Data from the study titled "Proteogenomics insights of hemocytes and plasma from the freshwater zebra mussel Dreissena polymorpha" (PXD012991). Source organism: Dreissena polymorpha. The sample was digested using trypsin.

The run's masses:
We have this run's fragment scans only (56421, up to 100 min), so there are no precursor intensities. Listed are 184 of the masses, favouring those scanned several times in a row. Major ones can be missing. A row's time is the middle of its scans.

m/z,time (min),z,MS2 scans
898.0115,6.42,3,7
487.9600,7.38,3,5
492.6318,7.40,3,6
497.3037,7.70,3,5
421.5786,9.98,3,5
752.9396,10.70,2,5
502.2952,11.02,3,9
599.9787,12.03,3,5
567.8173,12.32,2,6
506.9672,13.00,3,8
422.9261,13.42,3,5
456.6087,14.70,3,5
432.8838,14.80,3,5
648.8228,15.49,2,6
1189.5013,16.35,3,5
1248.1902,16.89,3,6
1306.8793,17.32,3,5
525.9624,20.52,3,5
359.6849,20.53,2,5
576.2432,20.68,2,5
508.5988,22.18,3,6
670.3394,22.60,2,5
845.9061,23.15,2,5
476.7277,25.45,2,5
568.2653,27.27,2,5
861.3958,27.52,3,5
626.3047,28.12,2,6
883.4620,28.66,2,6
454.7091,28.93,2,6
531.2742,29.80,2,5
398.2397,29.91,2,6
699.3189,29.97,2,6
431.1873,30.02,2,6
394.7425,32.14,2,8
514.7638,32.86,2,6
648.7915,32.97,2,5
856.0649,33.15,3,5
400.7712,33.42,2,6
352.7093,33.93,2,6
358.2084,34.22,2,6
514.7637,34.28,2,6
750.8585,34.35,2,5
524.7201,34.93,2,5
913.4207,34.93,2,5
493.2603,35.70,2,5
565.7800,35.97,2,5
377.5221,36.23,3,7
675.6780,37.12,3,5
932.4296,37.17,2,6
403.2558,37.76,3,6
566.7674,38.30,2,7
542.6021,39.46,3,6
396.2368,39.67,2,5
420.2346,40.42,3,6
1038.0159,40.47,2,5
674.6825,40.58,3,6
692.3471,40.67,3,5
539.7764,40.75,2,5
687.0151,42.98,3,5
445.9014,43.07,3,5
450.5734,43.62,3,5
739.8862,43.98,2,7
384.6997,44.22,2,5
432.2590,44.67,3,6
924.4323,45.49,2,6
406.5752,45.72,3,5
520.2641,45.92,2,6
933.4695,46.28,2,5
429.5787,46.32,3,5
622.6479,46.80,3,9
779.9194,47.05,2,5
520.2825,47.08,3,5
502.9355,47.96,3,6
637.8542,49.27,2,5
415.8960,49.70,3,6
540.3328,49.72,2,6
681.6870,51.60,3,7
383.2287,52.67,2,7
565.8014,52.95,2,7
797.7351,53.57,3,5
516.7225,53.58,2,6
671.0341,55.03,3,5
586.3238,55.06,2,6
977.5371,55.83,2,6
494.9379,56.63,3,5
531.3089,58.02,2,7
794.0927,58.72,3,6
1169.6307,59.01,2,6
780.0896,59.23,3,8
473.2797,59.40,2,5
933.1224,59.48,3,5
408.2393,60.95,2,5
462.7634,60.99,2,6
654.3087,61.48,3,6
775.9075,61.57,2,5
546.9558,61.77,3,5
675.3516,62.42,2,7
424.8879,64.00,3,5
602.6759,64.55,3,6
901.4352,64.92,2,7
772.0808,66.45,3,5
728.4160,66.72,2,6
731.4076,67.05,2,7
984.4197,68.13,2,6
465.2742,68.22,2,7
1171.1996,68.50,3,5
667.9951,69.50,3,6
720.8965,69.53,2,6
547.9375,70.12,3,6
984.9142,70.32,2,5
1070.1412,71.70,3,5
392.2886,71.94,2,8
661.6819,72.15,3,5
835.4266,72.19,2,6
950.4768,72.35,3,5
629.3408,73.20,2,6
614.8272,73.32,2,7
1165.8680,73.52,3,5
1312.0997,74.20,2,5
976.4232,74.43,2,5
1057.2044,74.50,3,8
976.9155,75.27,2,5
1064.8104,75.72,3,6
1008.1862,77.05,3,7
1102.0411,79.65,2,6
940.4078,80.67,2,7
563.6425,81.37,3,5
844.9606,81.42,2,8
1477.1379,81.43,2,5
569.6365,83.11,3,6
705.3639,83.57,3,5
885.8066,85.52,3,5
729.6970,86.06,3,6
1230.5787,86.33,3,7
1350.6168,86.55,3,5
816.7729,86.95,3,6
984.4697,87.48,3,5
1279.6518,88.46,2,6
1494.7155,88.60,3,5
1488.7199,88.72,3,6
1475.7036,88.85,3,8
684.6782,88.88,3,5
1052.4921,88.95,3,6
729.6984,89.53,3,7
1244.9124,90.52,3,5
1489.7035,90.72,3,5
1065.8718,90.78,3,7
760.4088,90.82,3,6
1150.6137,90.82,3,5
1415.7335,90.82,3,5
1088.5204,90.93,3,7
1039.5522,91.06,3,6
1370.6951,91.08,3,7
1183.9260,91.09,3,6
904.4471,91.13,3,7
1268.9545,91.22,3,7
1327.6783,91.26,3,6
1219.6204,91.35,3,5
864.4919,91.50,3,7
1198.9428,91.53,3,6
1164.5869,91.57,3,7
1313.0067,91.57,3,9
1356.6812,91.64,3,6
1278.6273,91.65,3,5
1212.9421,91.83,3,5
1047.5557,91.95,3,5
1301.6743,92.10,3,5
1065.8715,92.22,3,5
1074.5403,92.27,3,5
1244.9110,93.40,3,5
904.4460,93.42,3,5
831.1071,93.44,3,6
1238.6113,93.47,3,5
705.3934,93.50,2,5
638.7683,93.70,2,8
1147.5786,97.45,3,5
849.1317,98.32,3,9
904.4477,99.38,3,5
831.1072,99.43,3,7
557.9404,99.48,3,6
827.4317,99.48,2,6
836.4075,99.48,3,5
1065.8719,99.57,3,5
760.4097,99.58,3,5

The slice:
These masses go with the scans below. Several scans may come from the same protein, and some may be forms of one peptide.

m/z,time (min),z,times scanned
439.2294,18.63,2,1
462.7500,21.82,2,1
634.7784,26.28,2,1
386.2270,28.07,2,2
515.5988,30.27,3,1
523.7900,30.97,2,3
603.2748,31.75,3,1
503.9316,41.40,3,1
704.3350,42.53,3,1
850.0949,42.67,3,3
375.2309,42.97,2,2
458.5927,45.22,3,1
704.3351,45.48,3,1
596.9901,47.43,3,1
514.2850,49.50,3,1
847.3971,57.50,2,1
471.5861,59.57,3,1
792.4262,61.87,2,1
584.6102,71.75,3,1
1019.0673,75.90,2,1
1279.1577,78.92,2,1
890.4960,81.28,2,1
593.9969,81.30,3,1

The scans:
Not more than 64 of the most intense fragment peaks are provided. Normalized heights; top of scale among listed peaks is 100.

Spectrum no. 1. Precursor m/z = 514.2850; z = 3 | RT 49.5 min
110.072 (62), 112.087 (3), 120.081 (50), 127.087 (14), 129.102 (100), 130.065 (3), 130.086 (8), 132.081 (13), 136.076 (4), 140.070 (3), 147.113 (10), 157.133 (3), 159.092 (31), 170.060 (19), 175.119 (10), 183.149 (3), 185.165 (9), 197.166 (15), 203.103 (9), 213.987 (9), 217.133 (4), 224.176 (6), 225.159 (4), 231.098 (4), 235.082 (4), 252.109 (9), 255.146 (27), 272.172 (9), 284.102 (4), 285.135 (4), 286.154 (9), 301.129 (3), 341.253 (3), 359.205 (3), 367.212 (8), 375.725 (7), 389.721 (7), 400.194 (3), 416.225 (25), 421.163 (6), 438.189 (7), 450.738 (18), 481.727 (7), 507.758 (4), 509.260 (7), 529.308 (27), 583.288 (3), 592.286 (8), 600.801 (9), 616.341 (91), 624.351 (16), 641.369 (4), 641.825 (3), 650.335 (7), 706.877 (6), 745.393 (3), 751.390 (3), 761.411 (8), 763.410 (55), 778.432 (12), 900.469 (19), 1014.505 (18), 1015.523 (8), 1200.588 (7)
Identified fragments: y1 (175.119), y2 (272.172), y3 (359.205), y4 (416.225), y5 (529.308), y6 (616.341), y7 (763.410), y8 (900.469), y8^2 (450.738), y9 (1014.505), y9^2 (507.758), y10 (1200.588), y10^2 (600.801), y11^2 (650.335), y12^2 (706.877), b3 (341.253), b5 (641.369), b6 (778.432), b6^2 (389.721), y2-NH3 (255.146), y7-H2O (745.393), y10-NH3^2 (592.286), y11-NH3^2 (641.825), b2-H2O (224.176), b2-NH3 (225.159), b5-NH3 (624.351), b6-NH3 (761.411), internal NH (252.109), internal HF (285.135), internal VW (286.154), internal WN (301.129), internal WNH (438.189), Imm-H (110.072), Imm-R-NH3 (112.087), Imm-F (120.081), Imm-W (159.092)
Leading candidate: KLVWNHFSLGSPR (prob. 0.99)
Protein: Fibrinogen C-terminal domain-containing protein (DPMN_129873, A0A9D4H9W5)

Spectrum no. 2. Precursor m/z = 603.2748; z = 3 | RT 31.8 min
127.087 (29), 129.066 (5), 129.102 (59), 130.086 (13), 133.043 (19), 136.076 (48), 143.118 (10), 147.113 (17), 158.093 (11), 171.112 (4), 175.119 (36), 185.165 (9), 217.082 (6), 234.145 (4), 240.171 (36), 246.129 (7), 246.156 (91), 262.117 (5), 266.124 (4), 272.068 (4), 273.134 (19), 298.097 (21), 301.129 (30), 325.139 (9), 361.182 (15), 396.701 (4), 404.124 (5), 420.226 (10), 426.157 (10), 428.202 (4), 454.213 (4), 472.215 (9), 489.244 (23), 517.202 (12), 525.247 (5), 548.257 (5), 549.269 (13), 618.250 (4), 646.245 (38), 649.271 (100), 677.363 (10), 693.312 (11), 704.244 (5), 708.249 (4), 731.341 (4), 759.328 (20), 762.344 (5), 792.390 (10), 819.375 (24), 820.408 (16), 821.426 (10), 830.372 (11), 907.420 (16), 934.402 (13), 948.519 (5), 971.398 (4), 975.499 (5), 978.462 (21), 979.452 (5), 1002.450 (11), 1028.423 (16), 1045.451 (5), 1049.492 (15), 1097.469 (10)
Identified fragments: y1 (147.113), y3 (420.226), y4 (549.269), y5 (677.363), y6 (792.390), y6^2 (396.701), y7 (907.420), y7^2 (454.213), y8 (978.462), y9 (1049.492), y9^2 (525.247), b2 (301.129), b4 (517.202), b5 (646.245), b6 (759.328), b7 (830.372), y1-H2O (129.102), y1-NH3 (130.086), a2 (273.134), a5 (618.250), Imm-C(cam) (133.043), Imm-Y (136.076)
Leading candidate: HYTDELAADDKEC[Carbamidomethyl]IK (prob. 0.99)
Protein: Proteasome subunit alpha type (DPMN_070505, A0A9D3Z5F4)

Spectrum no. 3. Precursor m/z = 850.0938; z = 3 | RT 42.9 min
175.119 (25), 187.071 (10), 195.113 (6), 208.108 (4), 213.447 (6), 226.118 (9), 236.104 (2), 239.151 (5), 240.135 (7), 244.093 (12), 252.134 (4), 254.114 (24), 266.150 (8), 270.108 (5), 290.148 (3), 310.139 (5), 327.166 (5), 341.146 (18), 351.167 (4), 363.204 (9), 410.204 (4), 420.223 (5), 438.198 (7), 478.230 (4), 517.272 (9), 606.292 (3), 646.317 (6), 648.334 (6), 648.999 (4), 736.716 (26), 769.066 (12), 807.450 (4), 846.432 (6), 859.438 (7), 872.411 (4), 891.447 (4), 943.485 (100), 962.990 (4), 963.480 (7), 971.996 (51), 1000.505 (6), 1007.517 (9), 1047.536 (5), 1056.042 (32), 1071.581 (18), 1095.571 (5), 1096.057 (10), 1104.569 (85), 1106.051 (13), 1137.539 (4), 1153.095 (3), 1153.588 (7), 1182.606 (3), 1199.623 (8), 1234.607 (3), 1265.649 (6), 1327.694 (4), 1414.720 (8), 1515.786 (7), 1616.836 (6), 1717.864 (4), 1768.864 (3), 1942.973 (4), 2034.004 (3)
Identified fragments: y1 (175.119), y2 (290.148), y4 (517.272), y5 (646.317), y7 (846.432), y8 (943.485), y9 (1071.581), y11 (1327.694), y12 (1414.720), y13 (1515.786), y14 (1616.836), y15 (1717.864), y15^2 (859.438), y17 (1942.973), y17^2 (971.996), y18^2 (1007.517), y19^2 (1056.042), y20^2 (1104.569), y21^2 (1153.095), y21^3 (769.066), b2 (187.071), b3 (244.093), b4 (341.146), b5 (438.198), b7 (606.292), y10-NH3 (1182.606), y17-H2O^2 (962.990), y17-NH3^2 (963.480), y19-NH3^2 (1047.536), y20-H2O^2 (1095.571), y20-NH3^2 (1096.057), a5 (410.204), internal PP (195.113), internal PQ (226.118), internal GPP (252.134), internal PPA (266.150), internal PQT (327.166), internal PPPA (363.204), y21^2+i (1153.588)
Leading candidate: DAGPPPAPQTTTSQQKPSLENIDR (prob. 0.75)

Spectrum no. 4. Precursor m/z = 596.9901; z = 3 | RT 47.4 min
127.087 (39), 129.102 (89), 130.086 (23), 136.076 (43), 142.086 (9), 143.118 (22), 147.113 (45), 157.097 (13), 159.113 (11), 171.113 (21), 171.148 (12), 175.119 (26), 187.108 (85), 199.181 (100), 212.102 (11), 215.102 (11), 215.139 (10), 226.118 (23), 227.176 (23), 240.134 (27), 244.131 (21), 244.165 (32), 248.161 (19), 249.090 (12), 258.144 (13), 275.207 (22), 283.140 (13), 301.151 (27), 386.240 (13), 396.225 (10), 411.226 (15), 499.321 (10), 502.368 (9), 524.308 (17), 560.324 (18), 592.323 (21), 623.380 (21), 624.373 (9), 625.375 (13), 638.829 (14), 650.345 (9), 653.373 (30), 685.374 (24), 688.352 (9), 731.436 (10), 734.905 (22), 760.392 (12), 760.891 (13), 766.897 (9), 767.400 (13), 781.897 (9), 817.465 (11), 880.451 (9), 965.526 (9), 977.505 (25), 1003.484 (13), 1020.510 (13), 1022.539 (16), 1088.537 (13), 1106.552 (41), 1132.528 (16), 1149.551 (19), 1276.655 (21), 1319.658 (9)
Identified fragments: none
Leading candidate: none found

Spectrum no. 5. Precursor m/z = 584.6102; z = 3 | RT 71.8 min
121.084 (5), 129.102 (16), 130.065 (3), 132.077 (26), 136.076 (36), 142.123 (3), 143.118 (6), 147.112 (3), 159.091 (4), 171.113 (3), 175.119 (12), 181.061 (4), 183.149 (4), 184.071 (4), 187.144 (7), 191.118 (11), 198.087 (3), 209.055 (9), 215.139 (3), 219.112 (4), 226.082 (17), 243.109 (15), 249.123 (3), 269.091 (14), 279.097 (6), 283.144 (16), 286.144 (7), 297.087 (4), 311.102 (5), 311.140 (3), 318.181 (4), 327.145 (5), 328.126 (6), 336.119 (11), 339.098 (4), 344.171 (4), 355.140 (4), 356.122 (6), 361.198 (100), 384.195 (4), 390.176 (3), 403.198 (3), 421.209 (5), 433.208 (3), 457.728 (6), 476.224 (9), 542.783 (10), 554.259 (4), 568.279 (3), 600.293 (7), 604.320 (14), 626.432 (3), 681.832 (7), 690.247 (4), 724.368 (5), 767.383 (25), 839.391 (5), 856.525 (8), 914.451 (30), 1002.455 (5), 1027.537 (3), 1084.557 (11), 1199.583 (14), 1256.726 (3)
Identified fragments: y1 (175.119), y2 (361.198), y3 (476.224), y4 (604.320), y5 (767.383), y5^2 (384.195), y6 (914.451), y6^2 (457.728), y7 (1027.537), y8 (1084.557), y8^2 (542.783), y9 (1199.583), y9^2 (600.293), y10^2 (681.832), b2 (243.109), b3 (390.176), y2-NH3 (344.171), b2-NH3 (226.082), internal GL-CO (143.118), internal GL (171.113), internal YD (279.097), internal FY-CO (283.144), internal FY (311.140), internal GLF (318.181), internal YDG (336.119), internal DGLF (433.208), internal FYKD (554.259), Imm-Y (136.076), Imm-W (159.091)
Leading candidate: NQFYDGLFYKDWR (prob. 0.99)
Protein: Fibrinogen C-terminal domain-containing protein (DPMN_129873, A0A9D4H9W5)

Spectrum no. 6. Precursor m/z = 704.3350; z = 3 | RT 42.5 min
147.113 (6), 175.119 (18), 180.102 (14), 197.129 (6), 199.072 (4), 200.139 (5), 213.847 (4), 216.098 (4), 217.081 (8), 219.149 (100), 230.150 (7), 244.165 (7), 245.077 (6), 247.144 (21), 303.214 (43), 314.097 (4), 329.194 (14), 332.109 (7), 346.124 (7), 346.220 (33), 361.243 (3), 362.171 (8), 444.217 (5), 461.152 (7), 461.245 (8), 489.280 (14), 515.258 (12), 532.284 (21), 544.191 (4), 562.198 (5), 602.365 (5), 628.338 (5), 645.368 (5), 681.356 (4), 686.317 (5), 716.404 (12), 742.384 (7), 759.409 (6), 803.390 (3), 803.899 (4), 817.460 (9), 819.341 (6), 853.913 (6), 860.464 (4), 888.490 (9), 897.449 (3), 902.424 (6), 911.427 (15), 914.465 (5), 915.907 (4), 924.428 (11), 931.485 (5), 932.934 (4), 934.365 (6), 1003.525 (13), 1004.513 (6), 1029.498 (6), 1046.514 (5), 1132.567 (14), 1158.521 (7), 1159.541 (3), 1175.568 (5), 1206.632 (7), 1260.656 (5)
Identified fragments: none
Leading candidate: unassigned

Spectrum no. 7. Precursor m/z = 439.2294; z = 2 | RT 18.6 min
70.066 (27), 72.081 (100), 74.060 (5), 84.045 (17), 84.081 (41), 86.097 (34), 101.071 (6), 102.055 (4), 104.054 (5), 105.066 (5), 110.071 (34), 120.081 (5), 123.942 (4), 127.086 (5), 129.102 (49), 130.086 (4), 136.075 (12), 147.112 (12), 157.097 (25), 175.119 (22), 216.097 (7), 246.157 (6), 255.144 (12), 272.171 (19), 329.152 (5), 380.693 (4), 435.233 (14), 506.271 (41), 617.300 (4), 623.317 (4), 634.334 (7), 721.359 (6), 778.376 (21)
Identified fragments: y1 (175.119), y2 (272.171), y3 (435.233), y4 (506.271), y5 (634.334), y6 (721.359), y7 (778.376), b2 (157.097), y2-NH3 (255.144), y5-NH3 (617.300), y7-H2O^2 (380.693), a2 (129.102), internal SQ (216.097), Imm-P (70.066), Imm-V (72.081), Imm-Q-NH3 (84.045), Imm-Q (101.071), Imm-Y (136.075)
Leading candidate: VGSQAYPR (prob. 0.99)
Protein: C1q domain-containing protein (DPMN_101474, A0A9D4LJE6)

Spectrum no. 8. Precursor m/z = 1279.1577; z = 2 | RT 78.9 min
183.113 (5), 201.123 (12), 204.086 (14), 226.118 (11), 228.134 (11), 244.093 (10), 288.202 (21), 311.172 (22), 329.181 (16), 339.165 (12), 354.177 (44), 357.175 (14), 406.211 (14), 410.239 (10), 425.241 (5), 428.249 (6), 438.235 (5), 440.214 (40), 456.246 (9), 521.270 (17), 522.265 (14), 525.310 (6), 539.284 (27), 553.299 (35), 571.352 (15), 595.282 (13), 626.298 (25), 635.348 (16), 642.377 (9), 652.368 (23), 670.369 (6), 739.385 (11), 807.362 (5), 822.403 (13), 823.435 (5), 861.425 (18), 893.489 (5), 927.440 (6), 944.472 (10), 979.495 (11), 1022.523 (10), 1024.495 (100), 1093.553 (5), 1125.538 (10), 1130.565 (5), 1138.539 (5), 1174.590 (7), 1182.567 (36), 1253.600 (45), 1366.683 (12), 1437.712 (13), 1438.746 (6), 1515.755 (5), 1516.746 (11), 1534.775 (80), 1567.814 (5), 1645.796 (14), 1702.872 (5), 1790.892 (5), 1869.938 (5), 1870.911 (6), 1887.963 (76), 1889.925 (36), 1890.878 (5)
Identified fragments: y4 (406.211), y6 (626.298), y7 (739.385), y9 (927.440), y10 (1024.495), y11 (1125.538), y12 (1182.567), y13 (1253.600), y14 (1366.683), y15 (1437.712), y16 (1534.775), y19 (1790.892), y20 (1887.963), y20^2 (944.472), b3 (244.093), b4 (357.175), b5 (456.246), b7 (670.369), y2-NH3 (201.123), y16-H2O (1516.746), y17-NH3 (1645.796), y20-H2O (1869.938), y20-NH3 (1870.911), b4-H2O (339.165), b5-H2O (438.235), b6-H2O (539.284), b7-H2O (652.368), b13-NH3 (1174.590), a4 (329.181), a5 (428.249), a7 (642.377), internal QP (226.118), internal GGL (228.134), internal PGAQ (354.177), internal QPAI (410.239), internal PGAQPA (522.265)
Leading candidate: EGGLVTLPGAQPAIAGTPGMIGYGMAK (prob. 0.99)
Protein: Dihydropteridine reductase (DPMN_164088, A0A9D4ITE8)

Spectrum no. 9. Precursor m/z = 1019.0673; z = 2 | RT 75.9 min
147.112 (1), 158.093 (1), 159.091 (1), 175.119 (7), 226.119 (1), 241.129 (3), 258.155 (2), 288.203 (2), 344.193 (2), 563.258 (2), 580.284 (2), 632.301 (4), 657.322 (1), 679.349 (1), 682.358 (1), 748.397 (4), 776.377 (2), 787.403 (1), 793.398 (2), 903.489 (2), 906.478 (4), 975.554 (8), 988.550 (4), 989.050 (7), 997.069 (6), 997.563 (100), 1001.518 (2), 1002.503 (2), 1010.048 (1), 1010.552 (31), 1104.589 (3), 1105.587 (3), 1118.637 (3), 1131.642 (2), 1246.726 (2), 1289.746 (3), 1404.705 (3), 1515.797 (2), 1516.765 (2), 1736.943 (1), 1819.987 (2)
Identified fragments: y1 (175.119), y5 (580.284), y6 (679.349), y7 (793.398), y8 (906.478), y10 (1118.637), y11 (1289.746), b2 (258.155), b6 (748.397), b9 (1131.642), y1-NH3 (158.093), y5-NH3 (563.258), y7-NH3 (776.377), b2-NH3 (241.129), prec-H2O^2 (1010.048), prec-NH3^2 (1010.552)
Leading candidate: TRITFEK[Carbamyl]VILNVGNAYR (prob. 0.75)
Protein: C1q domain-containing protein (DPMN_101474, A0A9D4LJE6), if the peptide is right

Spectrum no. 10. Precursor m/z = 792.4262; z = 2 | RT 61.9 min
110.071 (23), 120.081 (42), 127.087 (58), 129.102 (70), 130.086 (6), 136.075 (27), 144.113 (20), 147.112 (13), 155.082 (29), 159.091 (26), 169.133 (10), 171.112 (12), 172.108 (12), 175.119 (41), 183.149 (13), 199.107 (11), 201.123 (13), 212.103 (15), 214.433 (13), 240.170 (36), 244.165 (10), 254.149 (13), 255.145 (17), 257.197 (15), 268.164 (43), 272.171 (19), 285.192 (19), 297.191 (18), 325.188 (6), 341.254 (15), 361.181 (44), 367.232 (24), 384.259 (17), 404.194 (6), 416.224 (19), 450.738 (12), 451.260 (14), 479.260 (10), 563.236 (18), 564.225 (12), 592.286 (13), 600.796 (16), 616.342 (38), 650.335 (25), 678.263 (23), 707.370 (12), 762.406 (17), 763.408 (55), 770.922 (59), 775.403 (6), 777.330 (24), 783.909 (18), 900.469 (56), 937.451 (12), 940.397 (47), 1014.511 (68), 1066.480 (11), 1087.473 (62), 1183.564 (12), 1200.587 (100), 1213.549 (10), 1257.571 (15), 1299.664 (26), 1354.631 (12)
Identified fragments: y1 (175.119), y2 (272.171), y4 (416.224), y6 (616.342), y7 (763.408), y8 (900.469), y8^2 (450.738), y9 (1014.511), y10 (1200.587), y10^2 (600.796), y11 (1299.664), y11^2 (650.335), b1 (172.108), b2 (285.192), b3 (384.259), y2-NH3 (255.145), y10-NH3 (1183.564), y10-NH3^2 (592.286), b2-NH3 (268.164), b3-NH3 (367.232), a1 (144.113), a2 (257.197), prec-NH3^2 (783.909), internal LG (171.112), internal SL (201.123), Imm-H (110.071), Imm-F (120.081), Imm-W (159.091)
Leading candidate: [Carbamyl]-KLVWNHFSLGSPR (prob. 0.45); K[Carbamyl]LVWNHFSLGSPR (prob. 0.40)
Protein: Fibrinogen C-terminal domain-containing protein (DPMN_129873, A0A9D4H9W5)

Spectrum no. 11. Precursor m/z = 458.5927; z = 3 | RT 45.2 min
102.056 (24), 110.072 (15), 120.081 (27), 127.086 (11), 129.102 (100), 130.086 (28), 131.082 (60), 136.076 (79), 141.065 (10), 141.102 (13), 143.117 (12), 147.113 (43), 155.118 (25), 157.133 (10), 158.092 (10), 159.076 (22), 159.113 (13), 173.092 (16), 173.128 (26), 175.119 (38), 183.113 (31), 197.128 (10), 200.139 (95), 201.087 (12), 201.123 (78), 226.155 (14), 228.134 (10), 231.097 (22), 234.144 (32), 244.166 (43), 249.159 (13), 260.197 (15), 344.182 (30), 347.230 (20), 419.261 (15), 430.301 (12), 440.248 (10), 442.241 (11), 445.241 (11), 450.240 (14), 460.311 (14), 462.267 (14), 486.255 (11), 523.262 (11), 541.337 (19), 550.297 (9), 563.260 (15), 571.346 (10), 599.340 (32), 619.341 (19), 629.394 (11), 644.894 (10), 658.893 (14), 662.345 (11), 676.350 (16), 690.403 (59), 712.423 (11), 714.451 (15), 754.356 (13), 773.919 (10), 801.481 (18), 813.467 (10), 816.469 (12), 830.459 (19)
Identified fragments: y1 (147.113), y4 (462.267), y6 (662.345), b4 (486.255), b5 (599.340), b6 (712.423), y1-H2O (129.102), y1-NH3 (130.086), y4-NH3 (445.241), a5 (571.346), Imm-E (102.056)
Leading candidate: KLEDLIAEGSK[Carbamyl]K (prob. 0.40)
Protein: Large ribosomal subunit protein P2 (DPMN_033989, A0A9D4M6P6), if the peptide is right

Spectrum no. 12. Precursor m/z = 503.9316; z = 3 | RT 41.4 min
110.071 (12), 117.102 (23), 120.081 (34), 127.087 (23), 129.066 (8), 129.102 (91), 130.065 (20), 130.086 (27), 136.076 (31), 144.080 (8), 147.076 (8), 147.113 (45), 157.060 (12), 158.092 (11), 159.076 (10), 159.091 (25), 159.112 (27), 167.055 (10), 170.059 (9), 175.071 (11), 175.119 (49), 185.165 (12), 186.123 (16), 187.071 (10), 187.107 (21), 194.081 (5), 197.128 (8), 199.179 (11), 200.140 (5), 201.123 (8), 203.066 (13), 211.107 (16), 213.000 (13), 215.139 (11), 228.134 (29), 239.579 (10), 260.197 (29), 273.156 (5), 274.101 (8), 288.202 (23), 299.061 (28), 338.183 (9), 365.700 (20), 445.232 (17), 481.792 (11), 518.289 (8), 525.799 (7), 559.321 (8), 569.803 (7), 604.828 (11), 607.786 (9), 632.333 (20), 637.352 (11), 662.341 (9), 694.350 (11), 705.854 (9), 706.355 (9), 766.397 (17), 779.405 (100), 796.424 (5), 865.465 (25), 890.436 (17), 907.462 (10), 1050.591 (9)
Identified fragments: y1 (147.113), y2 (260.197), y5 (637.352), y6 (766.397), y7 (865.465), y9 (1050.591), y9^2 (525.799), y11^2 (604.828), y12^2 (662.341), y13^2 (705.854), b2 (187.107), y1-H2O (129.102), y1-NH3 (130.086), a2 (159.112), internal SGK (273.156), internal SDA (274.101), Imm-F (120.081), y13^2+i (706.355)
Leading candidate: VSDASGKVEFTELK (prob. 0.99)
Protein: Actin-modulator (DPMN_005511, A0A9D4MQI3)

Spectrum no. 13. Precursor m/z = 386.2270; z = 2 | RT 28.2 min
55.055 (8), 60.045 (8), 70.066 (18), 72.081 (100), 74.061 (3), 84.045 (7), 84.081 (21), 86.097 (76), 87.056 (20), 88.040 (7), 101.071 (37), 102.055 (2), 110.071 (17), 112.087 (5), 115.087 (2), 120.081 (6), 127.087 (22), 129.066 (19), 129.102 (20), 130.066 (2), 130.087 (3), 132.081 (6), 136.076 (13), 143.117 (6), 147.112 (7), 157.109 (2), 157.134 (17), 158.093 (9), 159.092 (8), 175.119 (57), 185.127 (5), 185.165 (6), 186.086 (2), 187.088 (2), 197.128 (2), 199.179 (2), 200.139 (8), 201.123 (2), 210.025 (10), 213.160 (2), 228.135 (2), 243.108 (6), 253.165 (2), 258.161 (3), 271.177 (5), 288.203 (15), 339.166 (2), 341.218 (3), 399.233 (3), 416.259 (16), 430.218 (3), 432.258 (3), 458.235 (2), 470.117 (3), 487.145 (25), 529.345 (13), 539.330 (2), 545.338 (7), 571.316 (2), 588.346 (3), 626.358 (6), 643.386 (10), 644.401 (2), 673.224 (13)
Identified fragments: y1 (175.119), y2 (288.203), y3 (416.259), y4 (529.345), y5 (643.386), b2 (129.066), b3 (243.108), y1-H2O (157.109), y1-NH3 (158.093), y2-NH3 (271.177), y3-NH3 (399.233), y5-NH3 (626.358), b4-NH3 (339.166), a2 (101.071), Imm-Q-NH3 (84.045), Imm-L/I (86.097), Imm-N (87.056), Imm-R-NH3 (112.087)
Leading candidate: GANLQIR (prob. 0.85)
Protein: Actin-modulator (DPMN_005511, A0A9D4MQI3)

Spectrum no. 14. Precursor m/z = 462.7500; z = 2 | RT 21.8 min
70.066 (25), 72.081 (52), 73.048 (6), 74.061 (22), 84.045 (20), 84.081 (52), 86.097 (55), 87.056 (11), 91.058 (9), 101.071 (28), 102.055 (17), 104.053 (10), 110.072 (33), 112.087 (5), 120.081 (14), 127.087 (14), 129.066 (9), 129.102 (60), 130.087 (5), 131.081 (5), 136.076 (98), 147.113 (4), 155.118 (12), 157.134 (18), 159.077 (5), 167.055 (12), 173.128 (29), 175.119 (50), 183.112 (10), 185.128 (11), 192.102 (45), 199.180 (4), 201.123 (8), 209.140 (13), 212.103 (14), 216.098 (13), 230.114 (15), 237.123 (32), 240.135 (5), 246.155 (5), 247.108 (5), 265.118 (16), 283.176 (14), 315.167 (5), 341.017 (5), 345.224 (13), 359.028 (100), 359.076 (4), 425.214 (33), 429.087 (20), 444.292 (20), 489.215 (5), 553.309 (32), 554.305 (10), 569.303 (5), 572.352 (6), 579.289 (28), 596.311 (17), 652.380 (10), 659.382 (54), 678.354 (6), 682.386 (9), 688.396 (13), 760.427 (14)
Identified fragments: y1 (175.119), y2 (246.155), y3 (345.224), y4 (444.292), y5 (572.352), y6 (659.382), y7 (760.427), b2 (265.118), b2-H2O (247.108), a2 (237.123), internal SQV (315.167), Imm-V (72.081), Imm-T (74.061), Imm-Q-NH3 (84.045), Imm-Q (101.071), Imm-R-NH3 (112.087), Imm-Y (136.076)
Leading candidate: YTSQVVAR as its M+1 isotope (prob. 0.99)
Protein: COP9 signalosome complex subunit 3 (DPMN_033199, A0A9D4M3D0)

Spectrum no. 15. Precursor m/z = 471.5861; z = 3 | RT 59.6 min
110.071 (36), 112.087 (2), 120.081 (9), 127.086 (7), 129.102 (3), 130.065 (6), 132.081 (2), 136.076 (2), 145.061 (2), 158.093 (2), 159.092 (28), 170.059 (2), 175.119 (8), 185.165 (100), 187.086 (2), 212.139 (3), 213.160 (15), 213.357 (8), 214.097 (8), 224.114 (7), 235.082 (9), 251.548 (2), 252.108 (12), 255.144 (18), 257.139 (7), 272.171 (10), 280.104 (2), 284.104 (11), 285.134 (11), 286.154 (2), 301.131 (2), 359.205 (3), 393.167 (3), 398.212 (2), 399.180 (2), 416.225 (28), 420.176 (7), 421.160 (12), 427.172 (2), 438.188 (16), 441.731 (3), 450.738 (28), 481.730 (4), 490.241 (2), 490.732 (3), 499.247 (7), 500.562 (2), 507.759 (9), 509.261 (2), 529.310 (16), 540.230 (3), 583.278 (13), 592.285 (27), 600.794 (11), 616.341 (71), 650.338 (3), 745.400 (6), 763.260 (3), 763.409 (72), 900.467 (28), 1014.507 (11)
Against scan 1, this peptide measures about 128.10 Da lighter. Shared peaks include that scan's y5, y6, y7, y8, y8^2, y9, y9^2 and y10^2. Moved by the same mass: that scan's b3 to 213.160 (b2 here), b6 to 650.338 (b5 here).
Identified fragments: y1 (175.119), y2 (272.171), y3 (359.205), y4 (416.225), y5 (529.310), y6 (616.341), y7 (763.409), y8 (900.467), y8^2 (450.738), y9 (1014.507), y9^2 (507.759), y10^2 (600.794), b2 (213.160), b5 (650.338), y1-NH3 (158.093), y2-NH3 (255.144), y4-H2O (398.212), y7-H2O (745.400), y8-H2O^2 (441.731), y9-NH3^2 (499.247), y10-NH3^2 (592.285), a2 (185.165), internal GS (145.061), internal NH-CO (224.114), internal NH (252.108), internal HF-CO (257.139), internal HF (285.134), internal VW (286.154), internal WN (301.131), internal NHF (399.180), internal WNH (438.188), Imm-H (110.071), Imm-R-NH3 (112.087), Imm-F (120.081), Imm-W (159.092)
Leading candidate: LVWNHFSLGSPR (prob. 0.99)
Protein: Fibrinogen C-terminal domain-containing protein (DPMN_129873, A0A9D4H9W5)

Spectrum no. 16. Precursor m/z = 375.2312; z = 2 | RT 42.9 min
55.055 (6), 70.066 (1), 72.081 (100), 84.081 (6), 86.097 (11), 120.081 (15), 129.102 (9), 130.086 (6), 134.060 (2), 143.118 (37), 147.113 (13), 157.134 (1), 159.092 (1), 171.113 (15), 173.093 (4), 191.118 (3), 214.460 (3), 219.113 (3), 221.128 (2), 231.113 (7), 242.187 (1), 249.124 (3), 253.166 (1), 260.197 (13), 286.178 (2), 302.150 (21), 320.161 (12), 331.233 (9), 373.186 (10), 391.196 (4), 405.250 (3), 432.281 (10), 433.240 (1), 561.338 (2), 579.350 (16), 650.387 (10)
Identified fragments: y1 (147.113), y2 (260.197), y3 (331.233), y4 (432.281), y5 (579.350), y6 (650.387), b2 (171.113), y1-H2O (129.102), y1-NH3 (130.086), y2-H2O (242.187), y5-H2O (561.338), a2 (143.118), internal TA (173.093), internal AF-CO (191.118), internal AF (219.113), internal FT-CO (221.128), internal FT-H2O (231.113), internal FT (249.124), internal TAL (286.178), internal AFT-H2O (302.150), internal AFT (320.161), internal AFTA (391.196), Imm-V (72.081), Imm-K-NH3 (84.081), Imm-L/I (86.097), Imm-F (120.081)
Leading candidate: VAFTALK (prob. 0.99)
Protein: C1q domain-containing protein (DPMN_101474, A0A9D4LJE6)

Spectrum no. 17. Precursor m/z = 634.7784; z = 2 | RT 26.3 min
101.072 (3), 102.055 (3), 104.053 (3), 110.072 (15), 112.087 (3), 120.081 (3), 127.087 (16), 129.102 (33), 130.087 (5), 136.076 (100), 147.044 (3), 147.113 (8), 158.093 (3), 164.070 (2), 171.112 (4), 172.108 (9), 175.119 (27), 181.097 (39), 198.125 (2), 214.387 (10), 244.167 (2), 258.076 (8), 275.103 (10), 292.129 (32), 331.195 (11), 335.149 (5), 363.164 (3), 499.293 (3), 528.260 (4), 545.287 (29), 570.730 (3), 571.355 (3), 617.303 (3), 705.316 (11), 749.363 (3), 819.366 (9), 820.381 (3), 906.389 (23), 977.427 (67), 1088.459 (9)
Identified fragments: y1 (175.119), y2 (335.149), y4 (545.287), y5 (705.316), y6 (819.366), y7 (906.389), y8 (977.427), b2 (292.129), b3 (363.164), y1-NH3 (158.093), y4-NH3 (528.260), y9-NH3 (1088.459), b2-NH3 (275.103), Imm-Q (101.072), Imm-R-NH3 (112.087), Imm-Y (136.076)
Leading candidate: YQASNC[Carbamidomethyl]PIC[Carbamidomethyl]R (prob. 0.99)
Protein: RING-type E3 ubiquitin transferase (DPMN_026627, A0A9D4RCX1)

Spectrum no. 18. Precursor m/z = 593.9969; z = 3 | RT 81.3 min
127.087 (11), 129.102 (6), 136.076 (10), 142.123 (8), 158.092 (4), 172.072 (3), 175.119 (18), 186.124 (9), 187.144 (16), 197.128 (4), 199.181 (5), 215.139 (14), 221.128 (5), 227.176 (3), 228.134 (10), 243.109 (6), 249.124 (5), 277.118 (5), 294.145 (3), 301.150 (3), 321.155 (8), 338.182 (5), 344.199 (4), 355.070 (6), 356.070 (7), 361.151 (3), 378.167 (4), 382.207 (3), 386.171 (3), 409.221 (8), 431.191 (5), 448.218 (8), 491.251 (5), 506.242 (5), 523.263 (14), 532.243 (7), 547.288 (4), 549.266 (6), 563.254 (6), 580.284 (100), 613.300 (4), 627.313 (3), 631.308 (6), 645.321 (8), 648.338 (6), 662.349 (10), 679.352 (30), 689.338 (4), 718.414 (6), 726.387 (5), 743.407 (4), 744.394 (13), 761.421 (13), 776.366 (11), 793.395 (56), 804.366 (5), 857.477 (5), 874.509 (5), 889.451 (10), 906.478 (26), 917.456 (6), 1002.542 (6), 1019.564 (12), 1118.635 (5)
Identified fragments: y1 (175.119), y2 (338.182), y3 (409.221), y4 (523.263), y5 (580.284), y6 (679.352), y7 (793.395), y8 (906.478), y9 (1019.564), y10 (1118.635), b2 (215.139), b4 (491.251), b5 (662.349), b6 (761.421), b7 (874.509), y1-NH3 (158.092), y2-NH3 (321.155), y4-NH3 (506.242), y5-NH3 (563.254), y7-NH3 (776.366), y8-NH3 (889.451), y9-NH3 (1002.542), b2-H2O (197.128), b3-H2O (344.199), b5-NH3 (645.321), b6-H2O (743.407), b6-NH3 (744.394), b7-NH3 (857.477), a2 (187.144), internal GN (172.072), internal IL-CO (199.181), internal TF-CO (221.128), internal IL (227.176), internal LN (228.134), internal GNA (243.109), internal TF (249.124), internal FE (277.118), internal EK[Carbamyl] (301.150), internal TFE (378.167), internal FEK[Carbamyl] (448.218), internal FEK[Carbamyl]V (547.288), internal TFEK[Carbamyl] (549.266), Imm-Y (136.076)
Leading candidate: ITFEK[Carbamyl]VILNVGNAYR (prob. 0.90)
Protein: C1q domain-containing protein (DPMN_101474, A0A9D4LJE6)

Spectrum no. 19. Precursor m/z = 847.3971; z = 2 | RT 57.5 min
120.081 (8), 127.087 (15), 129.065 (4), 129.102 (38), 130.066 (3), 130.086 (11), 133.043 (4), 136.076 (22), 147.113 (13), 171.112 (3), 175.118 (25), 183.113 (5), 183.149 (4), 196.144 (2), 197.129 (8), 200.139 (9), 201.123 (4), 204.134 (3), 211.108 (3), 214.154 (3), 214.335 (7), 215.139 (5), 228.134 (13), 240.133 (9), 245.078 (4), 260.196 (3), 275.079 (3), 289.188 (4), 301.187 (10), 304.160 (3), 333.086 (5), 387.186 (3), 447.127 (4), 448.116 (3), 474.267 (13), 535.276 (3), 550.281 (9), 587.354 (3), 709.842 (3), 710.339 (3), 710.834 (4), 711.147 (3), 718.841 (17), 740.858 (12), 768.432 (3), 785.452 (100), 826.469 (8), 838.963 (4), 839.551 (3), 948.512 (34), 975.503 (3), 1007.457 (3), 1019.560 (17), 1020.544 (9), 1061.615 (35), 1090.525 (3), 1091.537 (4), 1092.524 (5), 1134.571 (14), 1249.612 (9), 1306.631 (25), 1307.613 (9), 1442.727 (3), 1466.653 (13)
Identified fragments: y1 (175.118), y2 (304.160), y4 (474.267), y5 (587.354), y7 (785.452), y8 (948.512), y9 (1019.560), y10 (1134.571), y11 (1249.612), y12 (1306.631), y13 (1466.653), b2 (228.134), y7-NH3 (768.432), b2-NH3 (211.108), a2 (200.139), internal LG (171.112), internal TL-H2O (197.129), internal TL (215.139), internal NC[Carbamidomethyl] (275.079), internal C[Carbamidomethyl]GD (333.086), internal NC[Carbamidomethyl]GD (447.127), internal C[Carbamidomethyl]GDD (448.116), Imm-C(cam) (133.043), Imm-Y (136.076)
Leading candidate: INC[Carbamidomethyl]GDDAYPTLGIER (prob. 0.99)
Protein: Sushi domain-containing protein (DPMN_150157, A0A9D4FFV8)

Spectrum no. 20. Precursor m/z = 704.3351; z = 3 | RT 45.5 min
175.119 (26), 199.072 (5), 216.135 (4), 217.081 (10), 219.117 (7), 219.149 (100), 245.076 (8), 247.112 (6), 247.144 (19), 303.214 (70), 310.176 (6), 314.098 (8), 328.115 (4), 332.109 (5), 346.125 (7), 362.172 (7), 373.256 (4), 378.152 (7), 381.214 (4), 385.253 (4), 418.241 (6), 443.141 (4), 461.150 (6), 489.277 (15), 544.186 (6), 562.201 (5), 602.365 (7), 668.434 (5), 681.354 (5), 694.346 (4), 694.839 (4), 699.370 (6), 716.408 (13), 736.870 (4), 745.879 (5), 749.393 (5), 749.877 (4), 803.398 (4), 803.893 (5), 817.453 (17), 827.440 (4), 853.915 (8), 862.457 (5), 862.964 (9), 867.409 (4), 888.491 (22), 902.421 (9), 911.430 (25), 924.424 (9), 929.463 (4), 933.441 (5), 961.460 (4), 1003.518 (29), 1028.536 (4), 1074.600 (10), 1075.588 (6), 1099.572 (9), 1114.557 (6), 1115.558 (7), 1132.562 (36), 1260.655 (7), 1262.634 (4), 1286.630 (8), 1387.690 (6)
Identified fragments: none
Leading candidate: no confident match

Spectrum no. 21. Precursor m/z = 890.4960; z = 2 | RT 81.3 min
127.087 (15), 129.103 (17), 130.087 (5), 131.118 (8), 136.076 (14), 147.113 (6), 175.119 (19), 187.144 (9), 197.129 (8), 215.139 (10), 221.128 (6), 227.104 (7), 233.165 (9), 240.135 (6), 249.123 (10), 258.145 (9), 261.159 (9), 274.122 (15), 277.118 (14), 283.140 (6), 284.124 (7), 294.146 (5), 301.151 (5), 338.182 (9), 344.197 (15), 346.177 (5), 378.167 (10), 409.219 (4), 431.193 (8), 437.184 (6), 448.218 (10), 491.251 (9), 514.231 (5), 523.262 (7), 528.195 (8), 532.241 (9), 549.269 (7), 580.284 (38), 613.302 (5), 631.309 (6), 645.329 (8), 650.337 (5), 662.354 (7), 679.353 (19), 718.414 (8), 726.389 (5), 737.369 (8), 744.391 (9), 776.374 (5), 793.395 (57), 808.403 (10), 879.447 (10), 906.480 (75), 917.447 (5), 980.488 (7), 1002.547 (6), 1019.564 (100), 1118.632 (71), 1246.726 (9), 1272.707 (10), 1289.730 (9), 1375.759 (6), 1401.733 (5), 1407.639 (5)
The same neutral mass as scan 18, in a different charge state and at about the same time. Recurring here: scan 18's y3, y4, y5, y6, y7, y8, y9 and y10.
Identified fragments: y1 (175.119), y2 (338.182), y3 (409.219), y4 (523.262), y5 (580.284), y6 (679.353), y7 (793.395), y8 (906.480), y9 (1019.564), y10 (1118.632), y11 (1289.730), b2 (215.139), b4 (491.251), b5 (662.354), y7-NH3 (776.374), y11-NH3 (1272.707), b2-H2O (197.129), b3-H2O (344.197), b5-NH3 (645.329), b6-NH3 (744.391), a2 (187.144), internal TF-CO (221.128), internal TF (249.123), internal FE (277.118), internal EK[Carbamyl]-H2O (283.140), internal EK[Carbamyl] (301.151), internal TFE (378.167), internal FEK[Carbamyl] (448.218), internal TFEK[Carbamyl] (549.269), Imm-Y (136.076)
Leading candidate: ITFEK[Carbamyl]VILNVGNAYR (prob. 0.90)
Protein: C1q domain-containing protein (DPMN_101474, A0A9D4LJE6)

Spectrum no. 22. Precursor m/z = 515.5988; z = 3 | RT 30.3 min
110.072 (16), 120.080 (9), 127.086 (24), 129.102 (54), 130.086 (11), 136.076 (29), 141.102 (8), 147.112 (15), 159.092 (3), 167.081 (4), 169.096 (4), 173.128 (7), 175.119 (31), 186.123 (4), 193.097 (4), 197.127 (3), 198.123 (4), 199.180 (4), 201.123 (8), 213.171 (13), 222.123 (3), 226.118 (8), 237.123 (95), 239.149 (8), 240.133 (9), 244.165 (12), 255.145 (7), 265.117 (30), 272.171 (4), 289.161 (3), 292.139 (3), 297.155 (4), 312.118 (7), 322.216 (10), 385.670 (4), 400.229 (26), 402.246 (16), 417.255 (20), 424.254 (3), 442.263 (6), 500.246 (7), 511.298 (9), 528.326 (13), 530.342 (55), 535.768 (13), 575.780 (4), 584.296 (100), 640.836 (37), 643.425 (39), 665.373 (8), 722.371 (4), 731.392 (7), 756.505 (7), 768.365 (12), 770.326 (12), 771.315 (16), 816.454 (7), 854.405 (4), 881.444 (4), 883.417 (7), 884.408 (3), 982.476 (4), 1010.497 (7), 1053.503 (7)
Identified fragments: y1 (175.119), y2 (272.171), y3 (400.229), y8^2 (500.246), y9^2 (535.768), y10^2 (584.296), y11^2 (640.836), y12^2 (722.371), b2 (265.117), y2-NH3 (255.145), y7-NH3 (854.405), y9-NH3 (1053.503), y10-NH3^2 (575.780), a2 (237.123), internal PA-CO (141.102), internal PA (169.096), internal QP-CO (198.123), internal QP (226.118), internal PAQ (297.155), Imm-Y (136.076)
Leading candidate: TYLPAQAERDQPR (prob. 0.99)
Protein: Arb2 domain-containing protein (DPMN_110019, A0A9D4KBD3)

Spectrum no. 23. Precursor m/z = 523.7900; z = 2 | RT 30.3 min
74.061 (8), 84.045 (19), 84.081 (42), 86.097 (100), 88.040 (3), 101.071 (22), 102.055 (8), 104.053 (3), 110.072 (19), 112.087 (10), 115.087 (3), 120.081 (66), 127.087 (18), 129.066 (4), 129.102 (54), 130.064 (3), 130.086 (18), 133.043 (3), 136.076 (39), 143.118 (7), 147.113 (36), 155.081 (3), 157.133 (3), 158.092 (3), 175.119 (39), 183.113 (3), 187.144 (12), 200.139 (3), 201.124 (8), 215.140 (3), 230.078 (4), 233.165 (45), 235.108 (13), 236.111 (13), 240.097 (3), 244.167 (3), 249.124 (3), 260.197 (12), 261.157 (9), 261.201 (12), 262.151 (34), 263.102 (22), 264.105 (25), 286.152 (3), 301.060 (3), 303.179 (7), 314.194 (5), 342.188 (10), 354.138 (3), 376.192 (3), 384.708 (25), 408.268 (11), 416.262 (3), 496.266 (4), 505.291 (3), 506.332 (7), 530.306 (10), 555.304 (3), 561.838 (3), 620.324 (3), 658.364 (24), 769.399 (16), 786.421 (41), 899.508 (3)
Identified fragments: y1 (175.119), y2 (303.179), y3 (416.262), y4 (530.306), y5 (658.364), y6 (786.421), y7 (899.508), b2 (261.157), y1-NH3 (158.092), y2-NH3 (286.152), y6-NH3 (769.399), a2 (233.165), Imm-Q-NH3 (84.045), Imm-L/I (86.097), Imm-Q (101.071), Imm-R-NH3 (112.087), Imm-F (120.081)
Leading candidate: FIQQNIQR (prob. 0.99)
Protein: Sister chromatid cohesion protein PDS5 homolog A (DPMN_112867, A0A9D4KGW4)

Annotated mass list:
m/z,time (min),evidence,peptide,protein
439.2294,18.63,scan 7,VGSQAYPR,C1q domain-containing protein (A0A9D4LJE6)
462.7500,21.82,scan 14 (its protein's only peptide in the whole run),YTSQVVAR as its M+1 isotope,COP9 signalosome complex subunit 3 (A0A9D4M3D0) (rests on one peptide)
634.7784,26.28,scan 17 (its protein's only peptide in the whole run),YQASNC[Carbamidomethyl]PIC[Carbamidomethyl]R,RING-type E3 ubiquitin transferase (A0A9D4RCX1) (rests on one peptide)
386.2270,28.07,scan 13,GANLQIR,Actin-modulator (A0A9D4MQI3)
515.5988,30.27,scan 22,TYLPAQAERDQPR,Arb2 domain-containing protein (A0A9D4KBD3)
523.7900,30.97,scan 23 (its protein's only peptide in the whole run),FIQQNIQR,Sister chromatid cohesion protein PDS5 homolog A (A0A9D4KGW4) (rests on one peptide)
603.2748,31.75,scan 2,HYTDELAADDKEC[Carbamidomethyl]IK,Proteasome subunit alpha type (A0A9D3Z5F4)
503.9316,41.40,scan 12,VSDASGKVEFTELK,Actin-modulator (A0A9D4MQI3)
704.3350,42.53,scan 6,unassigned,-
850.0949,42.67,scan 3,DAGPPPAPQTTTSQQKPSLENIDR (uncertain),-
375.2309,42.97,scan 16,VAFTALK,C1q domain-containing protein (A0A9D4LJE6)
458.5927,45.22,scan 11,KLEDLIAEGSK[Carbamyl]K (only a guess),"Large ribosomal subunit protein P2 (A0A9D4M6P6), if the peptide is right"
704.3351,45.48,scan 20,unassigned,-
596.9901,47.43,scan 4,unassigned,-
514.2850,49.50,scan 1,KLVWNHFSLGSPR,Fibrinogen C-terminal domain-containing protein (A0A9D4H9W5)
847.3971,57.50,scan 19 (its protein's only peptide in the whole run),INC[Carbamidomethyl]GDDAYPTLGIER,Sushi domain-containing protein (A0A9D4FFV8) (rests on one peptide)
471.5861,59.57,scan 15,LVWNHFSLGSPR,Fibrinogen C-terminal domain-containing protein (A0A9D4H9W5)
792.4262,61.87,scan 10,[Carbamyl]-KLVWNHFSLGSPR (site uncertain),Fibrinogen C-terminal domain-containing protein (A0A9D4H9W5)
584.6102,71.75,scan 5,NQFYDGLFYKDWR,Fibrinogen C-terminal domain-containing protein (A0A9D4H9W5)
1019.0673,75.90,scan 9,TRITFEK[Carbamyl]VILNVGNAYR (uncertain),"C1q domain-containing protein (A0A9D4LJE6), if the peptide is right"
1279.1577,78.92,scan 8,EGGLVTLPGAQPAIAGTPGMIGYGMAK,Dihydropteridine reductase (A0A9D4ITE8)
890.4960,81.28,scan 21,ITFEK[Carbamyl]VILNVGNAYR,C1q domain-containing protein (A0A9D4LJE6)
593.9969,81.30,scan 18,ITFEK[Carbamyl]VILNVGNAYR,C1q domain-containing protein (A0A9D4LJE6)

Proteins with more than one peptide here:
- Scans 1, 5, 10 and 15: 3 peptides of Fibrinogen C-terminal domain-containing protein (DPMN_129873, A0A9D4H9W5). These scans cover residues 11-23 and 93-105 of its 121 residues.
- Scans 7, 16, 18 and 21: 3 peptides of C1q domain-containing protein (DPMN_101474, A0A9D4LJE6). These scans cover residues 123-137 and 150-164 of its 327 residues. Scan 9 may belong here too.
- Scans 12 and 13: 2 peptides of Actin-modulator (DPMN_005511, A0A9D4MQI3). These scans cover residues 237-243 and 339-352 of its 427 residues.